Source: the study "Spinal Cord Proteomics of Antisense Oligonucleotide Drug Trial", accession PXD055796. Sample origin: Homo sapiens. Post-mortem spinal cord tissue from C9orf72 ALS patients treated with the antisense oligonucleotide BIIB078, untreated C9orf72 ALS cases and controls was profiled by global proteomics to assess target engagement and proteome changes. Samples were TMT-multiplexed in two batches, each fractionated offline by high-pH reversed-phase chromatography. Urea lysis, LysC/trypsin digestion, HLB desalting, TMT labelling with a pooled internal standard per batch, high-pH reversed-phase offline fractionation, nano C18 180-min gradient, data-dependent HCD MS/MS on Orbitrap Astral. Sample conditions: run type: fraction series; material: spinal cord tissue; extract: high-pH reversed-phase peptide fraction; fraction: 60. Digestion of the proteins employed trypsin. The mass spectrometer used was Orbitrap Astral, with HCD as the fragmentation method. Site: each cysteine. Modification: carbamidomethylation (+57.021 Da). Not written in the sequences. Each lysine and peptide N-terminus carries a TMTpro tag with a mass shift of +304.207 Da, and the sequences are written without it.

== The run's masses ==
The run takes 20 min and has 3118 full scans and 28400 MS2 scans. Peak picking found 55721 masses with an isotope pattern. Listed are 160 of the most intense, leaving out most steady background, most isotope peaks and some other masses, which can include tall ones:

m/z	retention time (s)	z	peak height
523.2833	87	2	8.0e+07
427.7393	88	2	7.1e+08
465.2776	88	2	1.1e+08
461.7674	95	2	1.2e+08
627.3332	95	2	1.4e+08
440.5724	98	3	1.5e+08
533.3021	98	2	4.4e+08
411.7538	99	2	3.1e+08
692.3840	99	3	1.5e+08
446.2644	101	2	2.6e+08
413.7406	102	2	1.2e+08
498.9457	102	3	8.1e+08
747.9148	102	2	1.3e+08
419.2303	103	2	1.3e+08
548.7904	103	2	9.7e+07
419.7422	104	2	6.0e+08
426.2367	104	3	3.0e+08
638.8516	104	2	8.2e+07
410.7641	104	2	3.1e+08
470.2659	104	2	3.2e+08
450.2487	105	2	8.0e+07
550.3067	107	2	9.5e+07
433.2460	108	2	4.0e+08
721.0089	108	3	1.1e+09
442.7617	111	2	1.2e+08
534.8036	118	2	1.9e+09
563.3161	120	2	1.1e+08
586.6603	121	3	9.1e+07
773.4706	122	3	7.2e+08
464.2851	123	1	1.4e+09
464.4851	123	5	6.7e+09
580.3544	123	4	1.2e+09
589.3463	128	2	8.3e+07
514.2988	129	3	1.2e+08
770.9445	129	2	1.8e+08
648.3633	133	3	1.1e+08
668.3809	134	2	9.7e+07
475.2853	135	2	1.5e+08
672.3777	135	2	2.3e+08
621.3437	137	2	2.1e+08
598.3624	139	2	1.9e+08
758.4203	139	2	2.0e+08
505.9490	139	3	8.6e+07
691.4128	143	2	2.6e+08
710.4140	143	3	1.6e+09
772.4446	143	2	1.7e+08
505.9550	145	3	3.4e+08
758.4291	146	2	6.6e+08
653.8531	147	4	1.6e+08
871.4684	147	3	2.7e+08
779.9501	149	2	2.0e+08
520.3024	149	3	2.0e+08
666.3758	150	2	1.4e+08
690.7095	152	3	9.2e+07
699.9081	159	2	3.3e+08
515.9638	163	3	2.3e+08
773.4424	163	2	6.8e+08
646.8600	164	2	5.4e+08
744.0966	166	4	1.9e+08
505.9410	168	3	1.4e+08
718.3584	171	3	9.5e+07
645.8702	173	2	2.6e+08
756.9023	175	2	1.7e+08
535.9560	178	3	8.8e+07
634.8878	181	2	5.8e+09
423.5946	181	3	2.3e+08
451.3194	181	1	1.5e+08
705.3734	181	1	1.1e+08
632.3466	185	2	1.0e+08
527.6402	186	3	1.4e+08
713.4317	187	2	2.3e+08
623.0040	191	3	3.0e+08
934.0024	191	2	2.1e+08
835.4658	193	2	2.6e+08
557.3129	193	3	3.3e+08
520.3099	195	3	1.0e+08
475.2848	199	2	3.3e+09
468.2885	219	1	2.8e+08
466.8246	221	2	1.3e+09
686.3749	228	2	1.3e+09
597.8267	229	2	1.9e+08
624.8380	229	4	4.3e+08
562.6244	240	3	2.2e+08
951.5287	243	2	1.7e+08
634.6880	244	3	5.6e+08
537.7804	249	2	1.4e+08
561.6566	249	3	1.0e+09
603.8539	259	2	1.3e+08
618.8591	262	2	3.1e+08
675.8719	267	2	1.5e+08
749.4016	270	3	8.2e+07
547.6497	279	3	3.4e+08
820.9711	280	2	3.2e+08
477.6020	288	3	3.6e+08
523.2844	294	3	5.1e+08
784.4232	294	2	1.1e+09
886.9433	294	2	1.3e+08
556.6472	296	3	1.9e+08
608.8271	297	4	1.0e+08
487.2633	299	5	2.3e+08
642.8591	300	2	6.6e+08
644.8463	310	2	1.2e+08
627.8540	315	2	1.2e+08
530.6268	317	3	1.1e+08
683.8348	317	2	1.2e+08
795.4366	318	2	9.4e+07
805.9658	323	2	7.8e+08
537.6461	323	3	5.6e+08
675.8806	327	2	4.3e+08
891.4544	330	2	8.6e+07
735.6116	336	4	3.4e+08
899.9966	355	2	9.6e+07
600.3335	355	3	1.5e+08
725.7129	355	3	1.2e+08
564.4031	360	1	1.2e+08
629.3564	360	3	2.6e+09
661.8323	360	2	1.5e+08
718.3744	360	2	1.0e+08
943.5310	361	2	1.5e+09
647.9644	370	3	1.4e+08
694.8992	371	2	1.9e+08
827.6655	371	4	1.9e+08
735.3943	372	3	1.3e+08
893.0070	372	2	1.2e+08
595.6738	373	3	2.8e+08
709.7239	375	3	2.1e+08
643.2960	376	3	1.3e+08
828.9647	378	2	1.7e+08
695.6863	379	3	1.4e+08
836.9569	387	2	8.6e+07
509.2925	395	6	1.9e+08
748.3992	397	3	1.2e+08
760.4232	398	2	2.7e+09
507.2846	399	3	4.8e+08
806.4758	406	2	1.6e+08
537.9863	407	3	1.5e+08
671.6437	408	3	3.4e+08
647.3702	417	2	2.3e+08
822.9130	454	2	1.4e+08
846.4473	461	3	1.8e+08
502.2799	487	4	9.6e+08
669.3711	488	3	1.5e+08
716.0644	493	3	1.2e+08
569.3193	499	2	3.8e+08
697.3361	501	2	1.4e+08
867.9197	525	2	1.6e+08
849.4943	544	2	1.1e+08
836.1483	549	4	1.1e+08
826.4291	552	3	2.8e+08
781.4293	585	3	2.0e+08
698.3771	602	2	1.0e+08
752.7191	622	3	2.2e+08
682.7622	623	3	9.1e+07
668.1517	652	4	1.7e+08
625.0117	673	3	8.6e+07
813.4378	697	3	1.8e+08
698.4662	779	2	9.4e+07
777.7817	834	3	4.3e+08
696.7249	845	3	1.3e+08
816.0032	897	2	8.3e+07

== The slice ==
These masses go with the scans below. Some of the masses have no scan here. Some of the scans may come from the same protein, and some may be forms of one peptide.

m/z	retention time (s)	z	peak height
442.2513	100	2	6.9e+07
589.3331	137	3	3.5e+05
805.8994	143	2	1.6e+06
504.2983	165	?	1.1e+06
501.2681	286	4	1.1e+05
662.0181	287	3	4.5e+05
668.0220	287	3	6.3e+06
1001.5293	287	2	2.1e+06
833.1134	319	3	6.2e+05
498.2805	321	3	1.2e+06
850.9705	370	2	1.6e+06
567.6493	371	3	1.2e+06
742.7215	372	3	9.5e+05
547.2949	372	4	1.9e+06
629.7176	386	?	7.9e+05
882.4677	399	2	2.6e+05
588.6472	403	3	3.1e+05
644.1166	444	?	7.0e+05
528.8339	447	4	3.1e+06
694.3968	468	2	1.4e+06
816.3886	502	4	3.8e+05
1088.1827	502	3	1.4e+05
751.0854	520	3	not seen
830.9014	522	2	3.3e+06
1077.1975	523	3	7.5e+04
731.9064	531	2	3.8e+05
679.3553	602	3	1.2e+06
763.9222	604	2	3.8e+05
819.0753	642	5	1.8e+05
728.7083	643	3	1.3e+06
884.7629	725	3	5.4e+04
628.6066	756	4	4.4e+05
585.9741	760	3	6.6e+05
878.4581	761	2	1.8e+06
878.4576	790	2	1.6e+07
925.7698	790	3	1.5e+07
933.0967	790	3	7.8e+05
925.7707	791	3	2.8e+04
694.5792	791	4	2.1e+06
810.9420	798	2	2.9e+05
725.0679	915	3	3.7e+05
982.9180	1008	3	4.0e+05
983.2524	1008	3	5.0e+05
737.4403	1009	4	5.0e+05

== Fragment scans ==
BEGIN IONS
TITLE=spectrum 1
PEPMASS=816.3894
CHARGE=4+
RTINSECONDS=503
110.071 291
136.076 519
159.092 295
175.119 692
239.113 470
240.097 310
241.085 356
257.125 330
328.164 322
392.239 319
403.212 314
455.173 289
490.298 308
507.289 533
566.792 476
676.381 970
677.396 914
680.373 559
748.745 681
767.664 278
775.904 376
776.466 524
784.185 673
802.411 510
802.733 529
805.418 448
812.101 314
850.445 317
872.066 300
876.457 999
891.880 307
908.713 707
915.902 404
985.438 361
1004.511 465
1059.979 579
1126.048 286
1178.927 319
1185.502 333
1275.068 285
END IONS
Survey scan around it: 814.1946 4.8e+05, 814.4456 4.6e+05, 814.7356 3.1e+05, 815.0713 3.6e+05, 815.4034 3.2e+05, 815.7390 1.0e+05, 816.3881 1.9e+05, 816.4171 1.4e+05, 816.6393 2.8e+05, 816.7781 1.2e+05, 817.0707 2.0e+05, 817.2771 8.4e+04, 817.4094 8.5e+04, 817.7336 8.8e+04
Proposed peptide: AMLGVQEEDGSWSAVTLSNDHNAQNER (0.60)
From: [Pyruvate dehydrogenase [acetyl-transferring]]-phosphatase 1, mitochondrial (PDP1, Q9P0J1), if the peptide is right
Ion assignments:
m/z 110.071: imm. H
m/z 159.092: imm. W
m/z 175.119: y1+
m/z 507.289: b2+
m/z 677.396: b4+
m/z 776.466: b5+

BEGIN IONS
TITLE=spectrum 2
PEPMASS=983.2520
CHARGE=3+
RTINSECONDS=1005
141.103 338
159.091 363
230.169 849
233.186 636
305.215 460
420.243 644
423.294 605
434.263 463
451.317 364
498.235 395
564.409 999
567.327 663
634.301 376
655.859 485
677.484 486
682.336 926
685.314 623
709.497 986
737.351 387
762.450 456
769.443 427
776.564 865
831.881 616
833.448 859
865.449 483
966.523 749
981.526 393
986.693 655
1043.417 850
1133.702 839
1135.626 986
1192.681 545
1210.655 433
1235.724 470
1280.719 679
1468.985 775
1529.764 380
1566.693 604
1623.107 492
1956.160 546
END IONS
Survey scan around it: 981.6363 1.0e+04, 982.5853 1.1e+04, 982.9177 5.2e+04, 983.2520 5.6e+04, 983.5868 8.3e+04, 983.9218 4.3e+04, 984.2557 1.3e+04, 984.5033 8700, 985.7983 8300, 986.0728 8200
Proposed peptide: FDDPGLMLMGFKPLVLLK picked at isotope +1 (0.90)
From: X-ray repair cross-complementing protein 6 (XRCC6, P12956)
Ion assignments:
m/z 305.215: tag ion
m/z 423.294: internal PLVL
m/z 451.317: y1+
m/z 564.409: y2+
m/z 677.484: y3+
m/z 682.336: b3+
m/z 776.564: y4+
m/z 986.693: y6+
m/z 1135.626: b15++
m/z 1623.107: y9+

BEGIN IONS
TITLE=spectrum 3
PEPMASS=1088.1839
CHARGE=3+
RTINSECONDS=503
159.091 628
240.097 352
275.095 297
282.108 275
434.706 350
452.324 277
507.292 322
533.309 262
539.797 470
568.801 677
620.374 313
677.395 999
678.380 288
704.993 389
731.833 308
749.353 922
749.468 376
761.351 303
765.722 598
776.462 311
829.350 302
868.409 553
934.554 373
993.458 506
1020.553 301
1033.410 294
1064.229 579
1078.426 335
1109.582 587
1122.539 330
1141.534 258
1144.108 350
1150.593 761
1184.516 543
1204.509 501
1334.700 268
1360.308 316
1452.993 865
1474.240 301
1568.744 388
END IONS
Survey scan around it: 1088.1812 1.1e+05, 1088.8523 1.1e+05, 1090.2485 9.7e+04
Proposed peptide: AMLGVQEEDGSWSAVTLSNDHNAQNER (0.90)
From: [Pyruvate dehydrogenase [acetyl-transferring]]-phosphatase 1, mitochondrial (PDP1, Q9P0J1)
Ion assignments:
m/z 159.091: imm. W
m/z 434.706: y7++
m/z 507.292: b2+
m/z 620.374: b3+
m/z 677.395: b4+
m/z 749.353: y13++
m/z 776.462: b5+
m/z 868.409: y7+
m/z 993.458: y18++
m/z 1184.516: y10+
m/z 1568.744: y14+

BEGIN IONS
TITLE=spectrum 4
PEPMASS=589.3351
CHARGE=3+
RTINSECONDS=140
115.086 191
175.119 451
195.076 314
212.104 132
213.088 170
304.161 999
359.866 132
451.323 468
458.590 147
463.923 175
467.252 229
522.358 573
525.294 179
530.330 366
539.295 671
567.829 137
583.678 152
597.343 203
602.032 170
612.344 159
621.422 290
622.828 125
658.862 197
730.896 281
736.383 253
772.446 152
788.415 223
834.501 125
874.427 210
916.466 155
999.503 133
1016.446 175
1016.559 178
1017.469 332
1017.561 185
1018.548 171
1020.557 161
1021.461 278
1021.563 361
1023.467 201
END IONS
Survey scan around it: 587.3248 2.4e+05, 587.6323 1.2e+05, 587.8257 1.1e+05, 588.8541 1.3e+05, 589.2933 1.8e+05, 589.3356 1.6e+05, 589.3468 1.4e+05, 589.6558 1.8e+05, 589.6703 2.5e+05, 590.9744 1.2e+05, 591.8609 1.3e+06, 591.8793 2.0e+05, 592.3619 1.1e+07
Proposed peptide: PGAEEQTQVAK (0.99)
From: N-terminal kinase-like protein (SCYL1, Q96KG9)
Ion assignments:
m/z 451.323: y1+
m/z 522.358: y2+
m/z 530.330: b3+
m/z 621.422: y3+
m/z 788.415: b5+
m/z 916.466: b6+
m/z 999.503: b7-H2O+

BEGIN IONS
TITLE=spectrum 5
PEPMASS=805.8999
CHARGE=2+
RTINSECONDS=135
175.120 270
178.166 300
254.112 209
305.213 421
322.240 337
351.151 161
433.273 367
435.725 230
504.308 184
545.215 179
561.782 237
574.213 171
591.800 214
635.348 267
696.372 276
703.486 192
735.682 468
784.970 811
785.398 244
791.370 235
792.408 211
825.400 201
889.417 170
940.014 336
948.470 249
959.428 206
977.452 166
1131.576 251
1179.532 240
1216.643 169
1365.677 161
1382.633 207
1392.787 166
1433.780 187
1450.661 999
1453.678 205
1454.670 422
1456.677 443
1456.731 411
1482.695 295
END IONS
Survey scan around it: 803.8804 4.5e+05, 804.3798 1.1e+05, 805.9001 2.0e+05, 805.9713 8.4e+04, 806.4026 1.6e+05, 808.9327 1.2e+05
Proposed peptide: QAMSPSVAECAR (0.90)
From: E3 ubiquitin-protein ligase MYCBP2 (MYCBP2, O75592)
Ion assignments:
m/z 175.120: y1+
m/z 305.213: tag ion
m/z 433.273: b1+
m/z 504.308: b2+
m/z 635.348: b3+
m/z 889.417: y8+
m/z 959.428: y9-NH3+

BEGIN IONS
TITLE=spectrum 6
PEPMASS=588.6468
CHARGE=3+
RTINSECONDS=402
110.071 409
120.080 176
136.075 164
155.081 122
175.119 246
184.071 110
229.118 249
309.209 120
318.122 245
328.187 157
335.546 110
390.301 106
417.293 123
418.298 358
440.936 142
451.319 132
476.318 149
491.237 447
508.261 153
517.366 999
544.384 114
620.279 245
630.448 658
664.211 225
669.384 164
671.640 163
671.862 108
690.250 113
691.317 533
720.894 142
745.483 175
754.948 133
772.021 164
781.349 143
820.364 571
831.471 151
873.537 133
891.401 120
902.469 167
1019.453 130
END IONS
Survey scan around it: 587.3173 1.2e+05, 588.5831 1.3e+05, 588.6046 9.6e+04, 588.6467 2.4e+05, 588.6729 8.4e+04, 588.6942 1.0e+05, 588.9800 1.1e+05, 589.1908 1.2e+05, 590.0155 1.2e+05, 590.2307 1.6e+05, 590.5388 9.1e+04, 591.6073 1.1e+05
Proposed peptide: LVLDQAEAEGVCR (0.99)
From: Calcyphosin (CAPS, Q13938)
Ion assignments:
m/z 175.119: y1+
m/z 229.118: internal LD
m/z 318.122: y2-NH3+
m/z 328.187: internal VLD
m/z 390.301: a1+
m/z 418.298: b1+
m/z 491.237: y4+
m/z 517.366: b2+
m/z 620.279: y5+
m/z 630.448: b3+
m/z 691.317: y6+
m/z 745.483: b4+
m/z 820.364: y7+
m/z 873.537: b5+
m/z 891.401: y8+
m/z 1019.453: y9+

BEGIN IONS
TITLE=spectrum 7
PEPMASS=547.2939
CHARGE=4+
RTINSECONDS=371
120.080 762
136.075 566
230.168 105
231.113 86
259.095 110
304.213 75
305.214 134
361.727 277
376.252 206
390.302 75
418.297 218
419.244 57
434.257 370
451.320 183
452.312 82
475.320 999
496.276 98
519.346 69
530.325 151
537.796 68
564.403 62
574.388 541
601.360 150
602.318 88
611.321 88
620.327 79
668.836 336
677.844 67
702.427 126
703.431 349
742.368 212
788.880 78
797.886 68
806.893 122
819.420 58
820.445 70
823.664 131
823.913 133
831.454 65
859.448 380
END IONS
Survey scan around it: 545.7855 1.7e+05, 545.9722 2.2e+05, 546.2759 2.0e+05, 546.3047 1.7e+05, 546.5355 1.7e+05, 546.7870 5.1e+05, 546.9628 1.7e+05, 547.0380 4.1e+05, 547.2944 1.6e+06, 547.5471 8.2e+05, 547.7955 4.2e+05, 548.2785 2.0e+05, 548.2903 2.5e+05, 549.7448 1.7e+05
Proposed peptide: LGVEFDETT(-18.01)ADDRK (0.70); alternatively LGVEFDET(-18.01)TADDRK (0.05)
From: Fatty acid-binding protein, heart (FABP3, P05413), if the peptide is right
Ion assignments, taking the likeliest candidate:
m/z 120.080: imm. F
m/z 304.213: y2++
m/z 305.214: tag ion
m/z 361.727: y3++
m/z 390.302: a1+
m/z 418.297: b1+
m/z 419.244: y4++
m/z 451.320: y1+
m/z 475.320: b2+
m/z 496.276: y6++
m/z 537.796: y7-H2O++
m/z 574.388: b3+
m/z 602.318: y8-H2O++
m/z 611.321: y8++
m/z 668.836: y9++
m/z 703.431: b4+
m/z 742.368: y10++
m/z 797.886: y11-H2O++
m/z 806.893: y11++
m/z 820.445: y4-NH3+

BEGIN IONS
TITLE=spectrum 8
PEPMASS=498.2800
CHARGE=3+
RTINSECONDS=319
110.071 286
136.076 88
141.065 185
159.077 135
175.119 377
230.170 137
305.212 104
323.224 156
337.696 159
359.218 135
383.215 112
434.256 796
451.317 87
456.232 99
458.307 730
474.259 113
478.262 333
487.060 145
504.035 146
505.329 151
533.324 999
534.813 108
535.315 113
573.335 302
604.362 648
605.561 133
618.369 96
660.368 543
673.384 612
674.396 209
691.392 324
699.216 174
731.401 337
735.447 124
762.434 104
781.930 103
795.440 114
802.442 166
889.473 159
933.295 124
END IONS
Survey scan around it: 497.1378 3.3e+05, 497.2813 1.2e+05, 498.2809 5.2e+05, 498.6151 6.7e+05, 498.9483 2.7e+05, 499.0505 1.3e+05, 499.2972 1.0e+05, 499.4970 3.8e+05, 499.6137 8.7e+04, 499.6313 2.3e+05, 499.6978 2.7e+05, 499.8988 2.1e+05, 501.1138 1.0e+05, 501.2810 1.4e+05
Proposed peptide: EVASAASDGLLR (0.99)
From: Pleckstrin homology domain-containing family O member 2 (PLEKHO2, Q8TD55)
Ion assignments:
m/z 141.065: internal AS-H2O
m/z 159.077: internal AS
m/z 175.119: y1+
m/z 305.212: tag ion
m/z 434.256: b1+
m/z 458.307: y4+
m/z 505.329: a2+
m/z 533.324: b2+
m/z 573.335: y5+
m/z 604.362: b3+
m/z 660.368: y6+
m/z 673.384: b4-H2O+
m/z 691.392: b4+
m/z 731.401: y7+
m/z 762.434: b5+
m/z 802.442: y8+
m/z 889.473: y9+

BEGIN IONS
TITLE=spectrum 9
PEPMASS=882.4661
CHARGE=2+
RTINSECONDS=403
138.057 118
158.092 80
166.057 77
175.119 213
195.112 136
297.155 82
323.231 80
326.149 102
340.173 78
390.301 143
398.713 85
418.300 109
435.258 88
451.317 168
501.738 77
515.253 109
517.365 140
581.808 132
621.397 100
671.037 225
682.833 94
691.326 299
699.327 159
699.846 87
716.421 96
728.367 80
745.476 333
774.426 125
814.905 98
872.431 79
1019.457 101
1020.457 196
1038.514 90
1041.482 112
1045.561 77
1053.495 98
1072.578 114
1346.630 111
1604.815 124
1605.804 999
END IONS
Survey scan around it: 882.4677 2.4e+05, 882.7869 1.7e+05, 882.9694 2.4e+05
Same neutral mass as scan 6, at another charge and at about the same time. The peaks in common include scan 6's b1+, b2+, b4+, y1+, y6+ and y9+.
Proposed peptide: LVLDQAEAEGVCR (0.75)
From: Calcyphosin (CAPS, Q13938), if the peptide is right
Ion assignments:
m/z 158.092: y1-NH3+
m/z 175.119: y1+
m/z 390.301: a1+
m/z 418.300: b1+
m/z 517.365: b2+
m/z 691.326: y6+
m/z 745.476: b4+
m/z 1019.457: y9+
m/z 1346.630: y12+

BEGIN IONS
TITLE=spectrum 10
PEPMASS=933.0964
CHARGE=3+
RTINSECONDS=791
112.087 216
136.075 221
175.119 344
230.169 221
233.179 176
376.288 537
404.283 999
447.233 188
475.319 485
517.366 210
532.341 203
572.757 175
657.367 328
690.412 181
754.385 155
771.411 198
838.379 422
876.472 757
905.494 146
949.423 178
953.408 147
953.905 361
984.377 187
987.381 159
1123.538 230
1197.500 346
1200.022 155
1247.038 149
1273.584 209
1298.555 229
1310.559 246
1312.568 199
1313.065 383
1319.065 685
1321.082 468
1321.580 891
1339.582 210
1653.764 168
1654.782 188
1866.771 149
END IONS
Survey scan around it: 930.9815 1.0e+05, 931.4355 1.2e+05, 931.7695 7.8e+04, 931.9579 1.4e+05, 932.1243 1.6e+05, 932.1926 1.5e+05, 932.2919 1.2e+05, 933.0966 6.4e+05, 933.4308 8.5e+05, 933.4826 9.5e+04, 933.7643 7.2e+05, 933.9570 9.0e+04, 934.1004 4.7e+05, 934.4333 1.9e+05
Proposed peptide: VLMEDDDLYSCMVENPISQGR with a sodium ion in place of a proton (+21.982 Da) (unlocalised) (0.40)
From: Hepatic and glial cell adhesion molecule (HEPACAM, Q14CZ8), if the peptide is right
Ion assignments:
m/z 112.087: imm. R-NH3
m/z 136.075: imm. Y
m/z 175.119: y1+
m/z 376.288: a1+
m/z 404.283: b1+
m/z 447.233: y4+
m/z 517.366: b2+
m/z 657.367: y6+
m/z 754.385: y7-NH3+
m/z 771.411: y7+
m/z 953.408: y16++
m/z 1197.500: y20++
m/z 1653.764: y14+

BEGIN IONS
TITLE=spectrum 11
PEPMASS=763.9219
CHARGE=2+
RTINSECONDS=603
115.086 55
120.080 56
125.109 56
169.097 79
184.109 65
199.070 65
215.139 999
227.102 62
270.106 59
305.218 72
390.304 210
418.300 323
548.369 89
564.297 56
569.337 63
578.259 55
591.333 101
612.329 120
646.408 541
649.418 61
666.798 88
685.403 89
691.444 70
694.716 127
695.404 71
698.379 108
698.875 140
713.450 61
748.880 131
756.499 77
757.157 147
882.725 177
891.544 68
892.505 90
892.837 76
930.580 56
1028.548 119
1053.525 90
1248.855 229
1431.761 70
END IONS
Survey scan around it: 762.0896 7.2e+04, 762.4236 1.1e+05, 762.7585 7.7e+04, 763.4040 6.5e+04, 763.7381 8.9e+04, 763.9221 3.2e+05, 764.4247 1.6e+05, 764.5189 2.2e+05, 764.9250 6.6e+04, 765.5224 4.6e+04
Proposed peptide: unassigned

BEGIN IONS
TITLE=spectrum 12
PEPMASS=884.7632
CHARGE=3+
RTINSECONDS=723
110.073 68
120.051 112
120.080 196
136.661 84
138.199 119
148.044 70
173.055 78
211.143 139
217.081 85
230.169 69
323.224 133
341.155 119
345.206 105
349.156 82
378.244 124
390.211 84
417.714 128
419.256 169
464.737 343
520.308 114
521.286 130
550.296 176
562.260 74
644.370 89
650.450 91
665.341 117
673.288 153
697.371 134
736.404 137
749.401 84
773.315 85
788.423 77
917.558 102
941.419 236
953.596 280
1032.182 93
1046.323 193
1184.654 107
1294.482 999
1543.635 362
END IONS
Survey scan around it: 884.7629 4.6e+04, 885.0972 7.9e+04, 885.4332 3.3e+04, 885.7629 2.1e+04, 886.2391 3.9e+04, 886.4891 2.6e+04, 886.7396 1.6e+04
Proposed peptide: NMFHPM(+15.99)DFEDDPLVLNEIR (0.90)
From: 17S U2 SnRNP complex component HTATSF1 (HTATSF1, O43719)
Ion assignments:
m/z 110.073: imm. H
m/z 120.080: imm. F
m/z 417.714: b4++
m/z 419.256: b1+
m/z 550.296: b2+
m/z 644.370: y5+
m/z 697.371: b3+

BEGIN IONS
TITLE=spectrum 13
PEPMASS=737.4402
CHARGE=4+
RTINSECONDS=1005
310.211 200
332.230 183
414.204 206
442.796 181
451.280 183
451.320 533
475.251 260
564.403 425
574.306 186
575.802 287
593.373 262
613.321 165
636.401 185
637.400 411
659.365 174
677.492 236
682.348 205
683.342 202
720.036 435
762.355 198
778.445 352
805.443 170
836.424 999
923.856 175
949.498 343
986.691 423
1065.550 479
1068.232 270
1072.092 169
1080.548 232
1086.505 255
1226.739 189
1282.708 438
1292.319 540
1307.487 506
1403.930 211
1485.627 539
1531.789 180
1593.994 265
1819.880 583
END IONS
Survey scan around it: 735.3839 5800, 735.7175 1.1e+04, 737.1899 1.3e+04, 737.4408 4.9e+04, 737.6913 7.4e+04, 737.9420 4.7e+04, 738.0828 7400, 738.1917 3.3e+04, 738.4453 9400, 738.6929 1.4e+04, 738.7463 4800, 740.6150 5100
Proposed peptide: FDDPGLMLMGFKPLVLLK (0.90)
From: X-ray repair cross-complementing protein 6 (XRCC6, P12956)
Ion assignments:
m/z 451.320: y1+
m/z 564.403: y2+
m/z 637.400: internal GFK
m/z 677.492: y3+
m/z 682.348: b3+
m/z 836.424: b5+
m/z 949.498: b6+
m/z 986.691: y6+
m/z 1080.548: b7+

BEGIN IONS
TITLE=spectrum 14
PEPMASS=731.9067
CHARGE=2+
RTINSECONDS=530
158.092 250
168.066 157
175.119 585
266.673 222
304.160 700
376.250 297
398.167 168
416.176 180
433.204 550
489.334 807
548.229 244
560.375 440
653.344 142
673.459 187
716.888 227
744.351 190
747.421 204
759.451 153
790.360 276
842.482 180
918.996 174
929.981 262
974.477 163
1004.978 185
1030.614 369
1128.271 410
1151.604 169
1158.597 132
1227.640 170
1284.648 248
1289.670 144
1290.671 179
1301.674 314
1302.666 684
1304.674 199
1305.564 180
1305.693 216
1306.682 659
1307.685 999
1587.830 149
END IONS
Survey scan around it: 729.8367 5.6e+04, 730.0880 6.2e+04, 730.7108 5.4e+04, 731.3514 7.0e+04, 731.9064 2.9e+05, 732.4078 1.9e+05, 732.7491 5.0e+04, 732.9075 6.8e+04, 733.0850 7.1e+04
Proposed peptide: ALALLEDEER (0.99)
From: Extended synaptotagmin-2 (ESYT2, A0FGR8)
Ion assignments:
m/z 158.092: y1-NH3+
m/z 175.119: y1+
m/z 304.160: y2+
m/z 376.250: b1+
m/z 416.176: y3-NH3+
m/z 433.204: y3+
m/z 489.334: b2+
m/z 548.229: y4+
m/z 560.375: b3+
m/z 673.459: b4+
m/z 790.360: y6+
m/z 974.477: y8+
m/z 1030.614: b7+

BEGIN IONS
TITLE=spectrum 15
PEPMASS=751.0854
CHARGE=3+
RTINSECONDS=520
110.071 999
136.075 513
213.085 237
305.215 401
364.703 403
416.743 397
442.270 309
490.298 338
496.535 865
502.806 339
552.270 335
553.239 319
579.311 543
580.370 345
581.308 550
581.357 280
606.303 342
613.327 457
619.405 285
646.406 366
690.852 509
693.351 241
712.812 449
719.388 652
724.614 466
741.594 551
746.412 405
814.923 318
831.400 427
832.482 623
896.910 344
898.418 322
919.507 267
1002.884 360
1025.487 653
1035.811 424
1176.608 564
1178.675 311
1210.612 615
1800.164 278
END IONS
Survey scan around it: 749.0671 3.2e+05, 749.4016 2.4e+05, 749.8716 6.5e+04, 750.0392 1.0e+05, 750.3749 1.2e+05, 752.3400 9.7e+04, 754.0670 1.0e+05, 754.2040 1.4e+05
Proposed peptide: DLGELSQ(+0.98)EAPGLREK (0.40); alternatively DLGELSQEAPGLREK picked at isotope +1 (0.15)
From: Pleckstrin homology domain-containing family O member 2 (PLEKHO2, Q8TD55), if the peptide is right
Ion assignments, taking the likeliest candidate:
m/z 305.215: tag ion
m/z 580.370: y2+
m/z 719.388: b4+
m/z 832.482: b5+
m/z 919.507: b6+

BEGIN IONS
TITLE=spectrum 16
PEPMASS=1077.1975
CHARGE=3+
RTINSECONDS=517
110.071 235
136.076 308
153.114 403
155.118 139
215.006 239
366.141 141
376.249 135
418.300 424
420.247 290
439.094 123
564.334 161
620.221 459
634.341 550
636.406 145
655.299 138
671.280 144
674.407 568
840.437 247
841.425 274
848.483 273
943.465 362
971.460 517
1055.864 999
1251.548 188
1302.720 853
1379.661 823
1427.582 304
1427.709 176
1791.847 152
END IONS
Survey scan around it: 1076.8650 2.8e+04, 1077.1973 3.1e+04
Proposed peptide: not identified

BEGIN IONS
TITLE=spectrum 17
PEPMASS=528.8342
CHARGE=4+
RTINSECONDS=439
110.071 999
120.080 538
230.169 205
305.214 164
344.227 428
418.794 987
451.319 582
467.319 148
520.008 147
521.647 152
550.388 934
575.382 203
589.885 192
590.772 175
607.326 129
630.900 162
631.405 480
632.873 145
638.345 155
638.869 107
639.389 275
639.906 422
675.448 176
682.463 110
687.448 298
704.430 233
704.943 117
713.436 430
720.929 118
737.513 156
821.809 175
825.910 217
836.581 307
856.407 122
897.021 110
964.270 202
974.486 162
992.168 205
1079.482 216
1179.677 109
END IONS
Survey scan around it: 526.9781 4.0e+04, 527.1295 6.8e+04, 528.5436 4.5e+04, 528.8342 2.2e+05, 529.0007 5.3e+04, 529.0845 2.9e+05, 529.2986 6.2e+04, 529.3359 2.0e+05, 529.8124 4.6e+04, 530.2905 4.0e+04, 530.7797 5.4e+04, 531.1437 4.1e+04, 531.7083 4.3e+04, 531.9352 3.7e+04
Proposed peptide: KVPPFTFHVK (0.99)
From: Caveolae-associated protein 1 (CAVIN1, Q6NZI2)
Ion assignments:
m/z 110.071: imm. H
m/z 120.080: imm. F
m/z 305.214: tag ion
m/z 344.227: y3++
m/z 418.794: b2++
m/z 451.319: y1+
m/z 467.319: b3++
m/z 521.647: b8+++
m/z 550.388: y2+
m/z 630.900: b6-H2O++
m/z 638.869: y8++
m/z 639.906: b6++
m/z 687.448: y3+
m/z 704.430: b7-H2O++
m/z 713.436: b7++
m/z 737.513: b1+
m/z 836.581: b2+
m/z 1179.677: y7+

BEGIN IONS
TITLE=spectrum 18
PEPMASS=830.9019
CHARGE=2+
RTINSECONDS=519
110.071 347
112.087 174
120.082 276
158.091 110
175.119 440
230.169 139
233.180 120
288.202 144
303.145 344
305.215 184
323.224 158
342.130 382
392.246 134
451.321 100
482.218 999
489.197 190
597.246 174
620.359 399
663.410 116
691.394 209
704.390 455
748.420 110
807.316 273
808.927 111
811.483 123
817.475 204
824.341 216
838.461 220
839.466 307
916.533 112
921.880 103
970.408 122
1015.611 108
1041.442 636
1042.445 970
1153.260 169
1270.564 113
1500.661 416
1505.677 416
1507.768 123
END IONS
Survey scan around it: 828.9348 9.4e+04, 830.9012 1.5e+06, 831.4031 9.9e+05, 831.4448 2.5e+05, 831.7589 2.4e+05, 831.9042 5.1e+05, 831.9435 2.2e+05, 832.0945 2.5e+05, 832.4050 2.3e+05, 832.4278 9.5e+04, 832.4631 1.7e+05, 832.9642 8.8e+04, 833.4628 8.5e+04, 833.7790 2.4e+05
Proposed peptide: SLDAFPEDFCR (0.99)
From: N-terminal kinase-like protein (SCYL1, Q96KG9)
Ion assignments:
m/z 112.087: imm. R-NH3
m/z 120.082: imm. F
m/z 158.091: y1-NH3+
m/z 175.119: y1+
m/z 305.215: tag ion
m/z 342.130: internal PED
m/z 392.246: b1+
m/z 482.218: y3+
m/z 489.197: internal FPED
m/z 597.246: y4+
m/z 620.359: b3+
m/z 691.394: b4+
m/z 838.461: b5+
m/z 970.408: y7+
m/z 1041.442: y8+

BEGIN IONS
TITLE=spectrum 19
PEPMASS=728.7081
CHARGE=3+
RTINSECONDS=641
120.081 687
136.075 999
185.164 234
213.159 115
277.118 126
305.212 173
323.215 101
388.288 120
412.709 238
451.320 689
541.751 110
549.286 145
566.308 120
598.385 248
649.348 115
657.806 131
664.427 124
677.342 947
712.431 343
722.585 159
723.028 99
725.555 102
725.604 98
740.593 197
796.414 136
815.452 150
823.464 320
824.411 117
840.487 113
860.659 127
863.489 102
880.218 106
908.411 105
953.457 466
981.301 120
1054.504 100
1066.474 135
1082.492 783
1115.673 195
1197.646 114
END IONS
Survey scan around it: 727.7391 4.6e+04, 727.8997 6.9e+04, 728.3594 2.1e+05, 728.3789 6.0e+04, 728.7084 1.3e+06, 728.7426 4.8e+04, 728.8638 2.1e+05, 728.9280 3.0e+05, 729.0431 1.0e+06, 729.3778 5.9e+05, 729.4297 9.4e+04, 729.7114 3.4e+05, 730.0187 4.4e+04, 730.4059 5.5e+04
Proposed peptide: DEQFEEYVQNFK (0.99)
From: Amphiphysin (AMPH, P49418)
Ion assignments:
m/z 120.081: imm. F
m/z 136.075: imm. Y
m/z 277.118: internal FE
m/z 305.212: tag ion
m/z 451.320: y1+
m/z 549.286: b2+
m/z 598.385: y2+
m/z 649.348: a3+
m/z 677.342: b3+
m/z 712.431: y3+
m/z 723.028: p-NH3+++
m/z 796.414: a4+
m/z 823.464: y4-NH3+
m/z 824.411: b4+
m/z 840.487: y4+
m/z 953.457: b5+
m/z 1054.504: a6+
m/z 1082.492: b6+

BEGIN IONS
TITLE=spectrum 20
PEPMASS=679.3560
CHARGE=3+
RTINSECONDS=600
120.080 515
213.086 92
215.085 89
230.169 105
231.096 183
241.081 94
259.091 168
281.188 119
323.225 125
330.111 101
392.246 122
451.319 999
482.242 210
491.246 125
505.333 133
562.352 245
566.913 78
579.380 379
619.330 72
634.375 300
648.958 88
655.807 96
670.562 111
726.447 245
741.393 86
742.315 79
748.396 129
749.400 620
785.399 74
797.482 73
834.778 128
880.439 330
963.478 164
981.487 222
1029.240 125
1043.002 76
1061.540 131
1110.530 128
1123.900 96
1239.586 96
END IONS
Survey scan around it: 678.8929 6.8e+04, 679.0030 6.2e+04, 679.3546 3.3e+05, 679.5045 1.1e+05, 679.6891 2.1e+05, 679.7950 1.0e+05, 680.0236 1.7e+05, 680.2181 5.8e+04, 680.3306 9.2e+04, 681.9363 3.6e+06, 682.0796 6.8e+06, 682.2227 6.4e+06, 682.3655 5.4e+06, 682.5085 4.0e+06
Proposed peptide: SIEDMTEEAFQK (0.99)
From: Insulin-degrading enzyme (IDE, P14735)
Ion assignments:
m/z 120.080: imm. F
m/z 213.086: internal TE-H2O
m/z 231.096: internal TE
m/z 241.081: internal EE-H2O
m/z 259.091: internal EE
m/z 392.246: b1+
m/z 451.319: y1+
m/z 505.333: b2+
m/z 562.352: y2-NH3+
m/z 579.380: y2+
m/z 634.375: b3+
m/z 726.447: y3+
m/z 749.400: b4+
m/z 797.482: y4+
m/z 880.439: b5+
m/z 963.478: b6-H2O+
m/z 981.487: b6+
m/z 1110.530: b7+
m/z 1239.586: b8+

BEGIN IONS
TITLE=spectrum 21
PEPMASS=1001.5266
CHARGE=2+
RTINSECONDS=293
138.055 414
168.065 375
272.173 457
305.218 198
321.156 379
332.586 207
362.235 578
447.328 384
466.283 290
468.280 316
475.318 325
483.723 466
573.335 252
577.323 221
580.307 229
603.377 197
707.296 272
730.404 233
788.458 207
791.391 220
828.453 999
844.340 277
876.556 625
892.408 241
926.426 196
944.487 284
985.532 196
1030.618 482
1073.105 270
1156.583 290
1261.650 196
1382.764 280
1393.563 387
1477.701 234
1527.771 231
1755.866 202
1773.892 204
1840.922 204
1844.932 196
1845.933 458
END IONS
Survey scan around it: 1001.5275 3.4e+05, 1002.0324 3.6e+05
Proposed peptide: GLGAGAGAGEESPATSLPR (0.90)
From: Membrane-associated progesterone receptor component 2 (PGRMC2, O15173)
Ion assignments:
m/z 272.173: y2+
m/z 362.235: b1+
m/z 447.328: a2+
m/z 475.318: b2+
m/z 573.335: y5+
m/z 603.377: b4+
m/z 788.458: b7+
m/z 828.453: y8+
m/z 1156.583: b11-H2O+

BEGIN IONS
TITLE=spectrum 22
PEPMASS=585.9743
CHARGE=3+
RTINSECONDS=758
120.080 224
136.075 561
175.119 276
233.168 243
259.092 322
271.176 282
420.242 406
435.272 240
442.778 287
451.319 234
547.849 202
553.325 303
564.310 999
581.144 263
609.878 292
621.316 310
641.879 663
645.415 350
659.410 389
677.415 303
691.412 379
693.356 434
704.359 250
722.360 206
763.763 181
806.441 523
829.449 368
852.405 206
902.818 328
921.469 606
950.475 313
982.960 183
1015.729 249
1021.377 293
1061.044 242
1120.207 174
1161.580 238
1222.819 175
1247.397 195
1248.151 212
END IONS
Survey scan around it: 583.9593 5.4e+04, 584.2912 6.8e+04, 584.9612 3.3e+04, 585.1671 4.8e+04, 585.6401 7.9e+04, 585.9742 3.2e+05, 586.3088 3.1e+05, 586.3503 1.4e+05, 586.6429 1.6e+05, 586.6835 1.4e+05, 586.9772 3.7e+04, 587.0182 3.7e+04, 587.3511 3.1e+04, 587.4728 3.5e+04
Proposed peptide: N(+0.98)GSGTLDLEEFLR (0.99)
From: Calcyphosin (CAPS, Q13938)
Ion assignments:
m/z 120.080: imm. F
m/z 175.119: y1+
m/z 271.176: y2-NH3+
m/z 420.242: b1+
m/z 435.272: y3+
m/z 564.310: y4+
m/z 621.316: b4+
m/z 693.356: y5+
m/z 704.359: b5-H2O+
m/z 722.360: b5+
m/z 806.441: y6+
m/z 921.469: y7+
m/z 950.475: b7+

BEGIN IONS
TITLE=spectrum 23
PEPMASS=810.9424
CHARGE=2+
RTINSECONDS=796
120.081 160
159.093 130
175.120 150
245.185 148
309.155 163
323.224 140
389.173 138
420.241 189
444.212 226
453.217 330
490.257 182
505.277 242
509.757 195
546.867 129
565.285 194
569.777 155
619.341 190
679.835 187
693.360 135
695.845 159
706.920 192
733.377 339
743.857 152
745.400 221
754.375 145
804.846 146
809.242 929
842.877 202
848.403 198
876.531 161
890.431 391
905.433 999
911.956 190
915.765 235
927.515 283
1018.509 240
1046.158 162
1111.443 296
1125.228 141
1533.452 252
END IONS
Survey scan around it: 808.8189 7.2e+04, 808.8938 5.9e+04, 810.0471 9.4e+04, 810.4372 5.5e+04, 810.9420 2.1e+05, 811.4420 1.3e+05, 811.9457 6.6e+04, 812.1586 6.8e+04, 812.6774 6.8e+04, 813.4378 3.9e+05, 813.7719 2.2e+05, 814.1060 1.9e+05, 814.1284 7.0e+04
Proposed peptide: DQANDGLSSALLI (0.99)
From: Extended synaptotagmin-2 (ESYT2, A0FGR8)
Ion assignments:
m/z 245.185: y2+
m/z 420.241: b1+
m/z 619.341: b3+
m/z 733.377: b4+
m/z 848.403: b5+
m/z 905.433: b6+
m/z 1018.509: b7+

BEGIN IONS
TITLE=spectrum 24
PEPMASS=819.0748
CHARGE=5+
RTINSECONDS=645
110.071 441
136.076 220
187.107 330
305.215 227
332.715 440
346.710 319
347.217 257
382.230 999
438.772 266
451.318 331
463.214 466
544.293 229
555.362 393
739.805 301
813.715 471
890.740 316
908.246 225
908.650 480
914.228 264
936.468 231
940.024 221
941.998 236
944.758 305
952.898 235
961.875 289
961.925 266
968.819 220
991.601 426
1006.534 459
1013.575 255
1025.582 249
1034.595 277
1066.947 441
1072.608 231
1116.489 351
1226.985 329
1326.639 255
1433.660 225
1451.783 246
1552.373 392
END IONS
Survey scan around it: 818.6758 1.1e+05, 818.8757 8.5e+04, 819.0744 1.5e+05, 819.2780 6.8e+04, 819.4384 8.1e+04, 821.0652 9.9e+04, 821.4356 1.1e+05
Proposed peptide: unassigned

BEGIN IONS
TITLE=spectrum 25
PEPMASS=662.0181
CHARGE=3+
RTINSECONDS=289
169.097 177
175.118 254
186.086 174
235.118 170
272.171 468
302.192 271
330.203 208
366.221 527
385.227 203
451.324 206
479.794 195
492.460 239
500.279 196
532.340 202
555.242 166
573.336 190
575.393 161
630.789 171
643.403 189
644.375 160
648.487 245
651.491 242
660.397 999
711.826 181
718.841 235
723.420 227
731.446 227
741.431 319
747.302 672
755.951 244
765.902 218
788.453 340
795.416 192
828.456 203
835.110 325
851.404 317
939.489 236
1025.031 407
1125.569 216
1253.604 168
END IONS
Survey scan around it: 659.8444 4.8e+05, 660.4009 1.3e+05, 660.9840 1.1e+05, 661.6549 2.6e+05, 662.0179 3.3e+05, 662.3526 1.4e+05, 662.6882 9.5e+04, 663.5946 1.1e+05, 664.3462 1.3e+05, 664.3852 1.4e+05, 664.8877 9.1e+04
Compared with scan 21, this peptide measures about 18.01 Da lighter. The peaks in common include that scan's b7+, y2+, y5+ and y8+.
Proposed peptide: GLGAGAGAGEE(-18.01)SPATSLPR (0.75); alternatively GLGAGAGAGE(-18.01)ESPATSLPR (0.15)
From: Membrane-associated progesterone receptor component 2 (PGRMC2, O15173)
Ion assignments, taking the likeliest candidate:
m/z 175.118: y1+
m/z 186.086: internal GAG
m/z 272.171: y2+
m/z 532.340: b3+
m/z 573.336: y5+
m/z 644.375: y6+
m/z 660.397: b5+
m/z 723.420: y7-H2O+
m/z 731.446: b6+
m/z 741.431: y7+
m/z 788.453: b7+
m/z 828.456: y8+
m/z 939.489: y9+
m/z 1125.569: y11+
m/z 1253.604: y13+

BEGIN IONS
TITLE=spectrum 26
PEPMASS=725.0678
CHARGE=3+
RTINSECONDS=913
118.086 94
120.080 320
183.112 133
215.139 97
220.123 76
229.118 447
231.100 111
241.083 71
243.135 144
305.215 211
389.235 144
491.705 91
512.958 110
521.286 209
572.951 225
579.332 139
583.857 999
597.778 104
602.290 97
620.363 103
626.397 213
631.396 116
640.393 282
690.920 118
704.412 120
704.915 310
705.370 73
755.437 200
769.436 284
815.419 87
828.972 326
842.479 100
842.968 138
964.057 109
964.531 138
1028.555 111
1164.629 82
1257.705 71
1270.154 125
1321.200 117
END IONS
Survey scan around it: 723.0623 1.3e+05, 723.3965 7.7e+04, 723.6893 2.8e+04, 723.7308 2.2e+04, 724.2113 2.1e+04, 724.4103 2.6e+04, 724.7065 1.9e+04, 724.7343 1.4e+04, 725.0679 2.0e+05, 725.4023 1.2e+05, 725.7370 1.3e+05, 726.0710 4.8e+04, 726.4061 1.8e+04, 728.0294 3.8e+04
Proposed peptide: TDVNKIEEFLEEV (0.99)
From: Chloride intracellular channel protein 4 (CLIC4, Q9Y696)
Ion assignments:
m/z 118.086: y1+
m/z 120.080: imm. F
m/z 215.139: internal IE-CO
m/z 229.118: y2-H2O+
m/z 243.135: internal IE
m/z 305.215: tag ion
m/z 521.286: b2+
m/z 583.857: b5++
m/z 640.393: b6++
m/z 704.915: b7++
m/z 769.436: b8++
m/z 842.968: b9++
m/z 1028.555: b12++

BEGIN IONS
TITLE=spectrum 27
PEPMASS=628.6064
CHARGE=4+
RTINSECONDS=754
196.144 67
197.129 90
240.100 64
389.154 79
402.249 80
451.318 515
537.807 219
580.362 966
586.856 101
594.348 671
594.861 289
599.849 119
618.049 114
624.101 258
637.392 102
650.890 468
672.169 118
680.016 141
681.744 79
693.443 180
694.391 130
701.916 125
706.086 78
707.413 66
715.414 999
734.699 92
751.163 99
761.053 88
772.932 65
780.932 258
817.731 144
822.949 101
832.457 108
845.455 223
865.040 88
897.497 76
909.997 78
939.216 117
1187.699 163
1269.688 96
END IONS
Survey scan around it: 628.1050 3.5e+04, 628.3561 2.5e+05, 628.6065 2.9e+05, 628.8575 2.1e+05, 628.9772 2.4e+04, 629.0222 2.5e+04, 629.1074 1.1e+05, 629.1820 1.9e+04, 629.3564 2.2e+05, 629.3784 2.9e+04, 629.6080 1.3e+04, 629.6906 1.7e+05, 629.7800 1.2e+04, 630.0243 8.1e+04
Proposed peptide: EREELLLLEMEQLEK picked at isotope +1 (0.99)
From: Serine/threonine-protein phosphatase 4 regulatory subunit 4 (PPP4R4, Q6NUP7)
Ion assignments:
m/z 402.249: y4-H2O++
m/z 451.318: y1+
m/z 537.807: b6++
m/z 580.362: y2+
m/z 594.348: b7++
m/z 624.101: p-NH3++++
m/z 650.890: b8++
m/z 693.443: y3+
m/z 715.414: b9++
m/z 780.932: b10++
m/z 845.455: b11++
m/z 1187.699: b7+

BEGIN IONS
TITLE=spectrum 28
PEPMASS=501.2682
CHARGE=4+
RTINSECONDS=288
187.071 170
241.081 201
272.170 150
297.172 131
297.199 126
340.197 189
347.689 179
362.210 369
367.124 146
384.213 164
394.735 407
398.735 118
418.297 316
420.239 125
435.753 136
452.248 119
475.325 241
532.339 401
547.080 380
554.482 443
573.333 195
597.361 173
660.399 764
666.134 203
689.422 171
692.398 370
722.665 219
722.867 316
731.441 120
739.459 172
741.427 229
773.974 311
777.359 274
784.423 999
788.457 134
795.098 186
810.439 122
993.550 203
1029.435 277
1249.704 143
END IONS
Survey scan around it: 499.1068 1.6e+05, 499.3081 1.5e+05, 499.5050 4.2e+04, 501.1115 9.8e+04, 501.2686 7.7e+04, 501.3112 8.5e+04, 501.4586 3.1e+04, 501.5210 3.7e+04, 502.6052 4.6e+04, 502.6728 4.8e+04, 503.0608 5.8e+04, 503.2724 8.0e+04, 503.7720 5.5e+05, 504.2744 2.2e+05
The same neutral mass as scan 21, at another charge and at about the same time. Shared peaks include scan 21's b2+, b7+, y2+ and y5+.
Proposed peptide: GLGAGAGAGEESPATSLPR (0.90)
From: Membrane-associated progesterone receptor component 2 (PGRMC2, O15173)
Ion assignments:
m/z 272.170: y2+
m/z 362.210: y7-H2O++
m/z 475.325: b2+
m/z 532.339: b3+
m/z 573.333: y5+
m/z 660.399: b5+
m/z 731.441: b6+
m/z 741.427: y7+
m/z 788.457: b7+
m/z 810.439: y8-H2O+

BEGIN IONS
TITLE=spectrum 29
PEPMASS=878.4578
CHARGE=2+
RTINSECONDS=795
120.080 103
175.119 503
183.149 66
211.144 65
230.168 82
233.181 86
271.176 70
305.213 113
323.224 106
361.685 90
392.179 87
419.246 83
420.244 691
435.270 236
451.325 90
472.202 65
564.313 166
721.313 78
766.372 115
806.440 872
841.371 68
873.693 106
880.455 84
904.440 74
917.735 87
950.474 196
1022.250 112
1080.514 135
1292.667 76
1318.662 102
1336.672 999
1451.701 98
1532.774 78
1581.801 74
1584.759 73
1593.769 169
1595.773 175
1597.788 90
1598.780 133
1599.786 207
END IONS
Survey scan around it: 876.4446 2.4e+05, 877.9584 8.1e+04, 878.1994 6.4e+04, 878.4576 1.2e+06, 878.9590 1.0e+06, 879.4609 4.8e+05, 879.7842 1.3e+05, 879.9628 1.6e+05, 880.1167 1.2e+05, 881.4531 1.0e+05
Same neutral mass as scan 22, at another charge. Shared peaks include that scan's b1+, b7+, y1+, y3+, y4+ and y6+.
Proposed peptide: N(+0.98)GSGTLDLEEFLR (0.80)
From: Calcyphosin (CAPS, Q13938), if the peptide is right
Ion assignments:
m/z 120.080: imm. F
m/z 175.119: y1+
m/z 271.176: y2-NH3+
m/z 305.213: tag ion
m/z 420.244: b1+
m/z 435.270: y3+
m/z 564.313: y4+
m/z 806.440: y6+
m/z 904.440: y7-NH3+
m/z 950.474: b7+
m/z 1318.662: y12-H2O+
m/z 1336.672: y12+
m/z 1581.801: b12+

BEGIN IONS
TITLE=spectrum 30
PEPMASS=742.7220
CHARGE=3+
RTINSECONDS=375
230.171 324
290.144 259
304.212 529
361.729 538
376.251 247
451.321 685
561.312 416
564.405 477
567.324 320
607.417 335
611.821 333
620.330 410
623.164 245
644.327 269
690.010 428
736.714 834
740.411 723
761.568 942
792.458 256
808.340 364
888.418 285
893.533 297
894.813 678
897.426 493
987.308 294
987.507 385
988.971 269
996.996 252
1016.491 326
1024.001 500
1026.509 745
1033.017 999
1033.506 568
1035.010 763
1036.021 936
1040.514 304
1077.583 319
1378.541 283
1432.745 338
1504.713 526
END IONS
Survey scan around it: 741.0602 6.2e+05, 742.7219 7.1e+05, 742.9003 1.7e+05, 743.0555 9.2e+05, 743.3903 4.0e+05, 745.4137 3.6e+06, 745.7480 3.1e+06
Proposed peptide: no peptide assigned

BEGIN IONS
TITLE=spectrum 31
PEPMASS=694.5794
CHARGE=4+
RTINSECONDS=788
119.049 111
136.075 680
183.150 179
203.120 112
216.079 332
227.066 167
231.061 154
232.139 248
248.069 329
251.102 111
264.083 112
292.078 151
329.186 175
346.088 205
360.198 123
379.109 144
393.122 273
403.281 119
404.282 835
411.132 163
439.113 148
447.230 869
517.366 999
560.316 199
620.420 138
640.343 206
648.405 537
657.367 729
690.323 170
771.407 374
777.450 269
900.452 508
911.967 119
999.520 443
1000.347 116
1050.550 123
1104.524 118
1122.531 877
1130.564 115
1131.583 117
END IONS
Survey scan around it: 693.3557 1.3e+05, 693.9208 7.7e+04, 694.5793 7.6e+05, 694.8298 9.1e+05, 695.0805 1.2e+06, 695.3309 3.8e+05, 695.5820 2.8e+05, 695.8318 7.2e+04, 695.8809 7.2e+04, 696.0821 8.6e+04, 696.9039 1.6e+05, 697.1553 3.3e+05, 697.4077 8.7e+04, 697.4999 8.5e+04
Proposed peptide: VLMEDDDLYSCMVENPISQGR (0.99)
From: Hepatic and glial cell adhesion molecule (HEPACAM, Q14CZ8)
Ion assignments:
m/z 136.075: imm. Y
m/z 231.061: internal DD
m/z 232.139: y2+
m/z 248.069: internal SC
m/z 251.102: internal YS
m/z 264.083: internal CM-CO
m/z 292.078: internal CM
m/z 329.186: y6++
m/z 346.088: internal DDD
m/z 360.198: y3+
m/z 379.109: internal SCM
m/z 393.122: internal YSC-H2O
m/z 404.282: b1+
m/z 411.132: internal YSC
m/z 447.230: y4+
m/z 517.366: b2+
m/z 560.316: y5+
m/z 640.343: y6-NH3+
m/z 648.405: b3+
m/z 657.367: y6+
m/z 690.323: p-NH3++++
m/z 771.407: y7+
m/z 777.450: b4+
m/z 900.452: y8+
m/z 999.520: y9+
m/z 1104.524: b7-H2O+
m/z 1122.531: b7+
m/z 1130.564: y10+

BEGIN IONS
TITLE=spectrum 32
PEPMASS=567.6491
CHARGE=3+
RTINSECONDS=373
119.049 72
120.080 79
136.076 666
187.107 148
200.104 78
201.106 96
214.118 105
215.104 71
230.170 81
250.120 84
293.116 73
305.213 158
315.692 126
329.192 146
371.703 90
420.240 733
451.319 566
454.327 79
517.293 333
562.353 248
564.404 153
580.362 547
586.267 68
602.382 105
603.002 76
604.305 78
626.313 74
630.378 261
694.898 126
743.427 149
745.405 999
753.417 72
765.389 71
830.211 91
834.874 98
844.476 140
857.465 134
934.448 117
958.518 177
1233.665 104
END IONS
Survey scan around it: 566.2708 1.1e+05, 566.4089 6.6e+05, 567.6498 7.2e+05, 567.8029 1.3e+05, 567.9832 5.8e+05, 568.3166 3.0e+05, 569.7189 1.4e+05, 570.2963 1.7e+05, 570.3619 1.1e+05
Proposed peptide: DPIDVNYEK (0.99)
From: Poly [ADP-ribose] polymerase 1 (PARP1, P09874)
Ion assignments:
m/z 136.076: imm. Y
m/z 187.107: internal DV-CO
m/z 214.118: internal VN
m/z 215.104: internal DV
m/z 293.116: internal YE
m/z 305.213: tag ion
m/z 420.240: b1+
m/z 451.319: y1+
m/z 517.293: b2+
m/z 562.353: y2-H2O+
m/z 580.362: y2+
m/z 602.382: a3+
m/z 630.378: b3+
m/z 743.427: y3+
m/z 745.405: b4+
m/z 844.476: b5+
m/z 857.465: y4+
m/z 958.518: b6+

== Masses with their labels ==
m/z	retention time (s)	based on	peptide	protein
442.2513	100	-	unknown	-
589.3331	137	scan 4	PGAEEQTQVAK	SCYL1
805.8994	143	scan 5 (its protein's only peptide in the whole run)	QAMSPSVAECAR	MYCBP2 (rests on one peptide)
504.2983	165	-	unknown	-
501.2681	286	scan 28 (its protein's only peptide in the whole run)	GLGAGAGAGEESPATSLPR	PGRMC2 (rests on one peptide)
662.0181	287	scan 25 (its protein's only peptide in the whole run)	GLGAGAGAGEE(-18.01)SPATSLPR (site uncertain)	PGRMC2 (rests on one peptide)
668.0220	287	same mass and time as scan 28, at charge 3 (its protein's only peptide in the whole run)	GLGAGAGAGEESPATSLPR	PGRMC2 (rests on one peptide)
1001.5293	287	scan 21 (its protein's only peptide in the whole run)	GLGAGAGAGEESPATSLPR	PGRMC2 (rests on one peptide)
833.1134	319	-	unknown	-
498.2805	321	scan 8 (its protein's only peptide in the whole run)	EVASAASDGLLR	PLEKHO2 (rests on one peptide)
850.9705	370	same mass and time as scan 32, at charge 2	DPIDVNYEK	PARP1
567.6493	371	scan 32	DPIDVNYEK	PARP1
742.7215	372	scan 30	unknown	-
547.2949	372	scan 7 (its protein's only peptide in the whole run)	LGVEFDETT(-18.01)ADDRK (uncertain)	FABP3, if the peptide is right (rests on one peptide)
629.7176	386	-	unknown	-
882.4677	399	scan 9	LVLDQAEAEGVCR (uncertain)	CAPS, if the peptide is right
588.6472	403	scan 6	LVLDQAEAEGVCR	CAPS
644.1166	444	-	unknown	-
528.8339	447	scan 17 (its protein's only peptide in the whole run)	KVPPFTFHVK	CAVIN1 (rests on one peptide)
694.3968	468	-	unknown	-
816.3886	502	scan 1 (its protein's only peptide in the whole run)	AMLGVQEEDGSWSAVTLSNDHNAQNER (uncertain)	PDP1, if the peptide is right (rests on one peptide)
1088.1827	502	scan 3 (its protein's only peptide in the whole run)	AMLGVQEEDGSWSAVTLSNDHNAQNER	PDP1 (rests on one peptide)
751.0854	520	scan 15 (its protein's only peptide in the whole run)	DLGELSQ(+0.98)EAPGLREK (only a guess)	PLEKHO2, if the peptide is right (rests on one peptide)
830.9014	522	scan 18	SLDAFPEDFCR	SCYL1
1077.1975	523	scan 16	unknown	-
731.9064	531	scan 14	ALALLEDEER	ESYT2
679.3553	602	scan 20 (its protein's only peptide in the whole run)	SIEDMTEEAFQK	IDE (rests on one peptide)
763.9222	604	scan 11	unknown	-
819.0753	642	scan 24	unknown	-
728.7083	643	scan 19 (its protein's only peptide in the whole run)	DEQFEEYVQNFK	AMPH (rests on one peptide)
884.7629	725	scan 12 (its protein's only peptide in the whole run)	NMFHPM(+15.99)DFEDDPLVLNEIR	HTATSF1 (rests on one peptide)
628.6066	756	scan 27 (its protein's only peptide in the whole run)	EREELLLLEMEQLEK picked at isotope +1	PPP4R4 (rests on one peptide)
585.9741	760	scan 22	N(+0.98)GSGTLDLEEFLR	CAPS
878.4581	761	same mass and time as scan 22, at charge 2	N(+0.98)GSGTLDLEEFLR	CAPS
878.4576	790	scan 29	N(+0.98)GSGTLDLEEFLR (uncertain)	CAPS, if the peptide is right
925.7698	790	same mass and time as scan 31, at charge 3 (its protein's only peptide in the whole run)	VLMEDDDLYSCMVENPISQGR	HEPACAM (rests on one peptide)
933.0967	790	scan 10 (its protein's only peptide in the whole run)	VLMEDDDLYSCMVENPISQGR with a sodium ion in place of a proton (+21.982 Da) (unlocalised) (only a guess)	HEPACAM, if the peptide is right (rests on one peptide)
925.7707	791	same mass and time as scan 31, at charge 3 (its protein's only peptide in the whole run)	VLMEDDDLYSCMVENPISQGR	HEPACAM (rests on one peptide)
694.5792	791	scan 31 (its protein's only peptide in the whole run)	VLMEDDDLYSCMVENPISQGR	HEPACAM (rests on one peptide)
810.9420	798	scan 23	DQANDGLSSALLI	ESYT2
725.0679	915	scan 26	TDVNKIEEFLEEV	CLIC4
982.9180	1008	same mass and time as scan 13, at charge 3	FDDPGLMLMGFKPLVLLK	XRCC6
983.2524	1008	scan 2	FDDPGLMLMGFKPLVLLK picked at isotope +1	XRCC6
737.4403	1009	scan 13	FDDPGLMLMGFKPLVLLK	XRCC6

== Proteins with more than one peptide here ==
- Scans 4 and 18: 2 peptides of N-terminal kinase-like protein (SCYL1, Q96KG9). These scans cover residues 52-62 and 300-310 of its 808 residues.
- Scans 6 and 22: 2 peptides of Calcyphosin (CAPS, Q13938). These scans cover residues 141-153 and 158-170 of its 275 residues. Scans 9 and 29 may belong here too.
- Scans 14 and 23: 2 peptides of Extended synaptotagmin-2 (ESYT2, A0FGR8). These scans cover residues 163-172 and 527-539 of its 921 residues.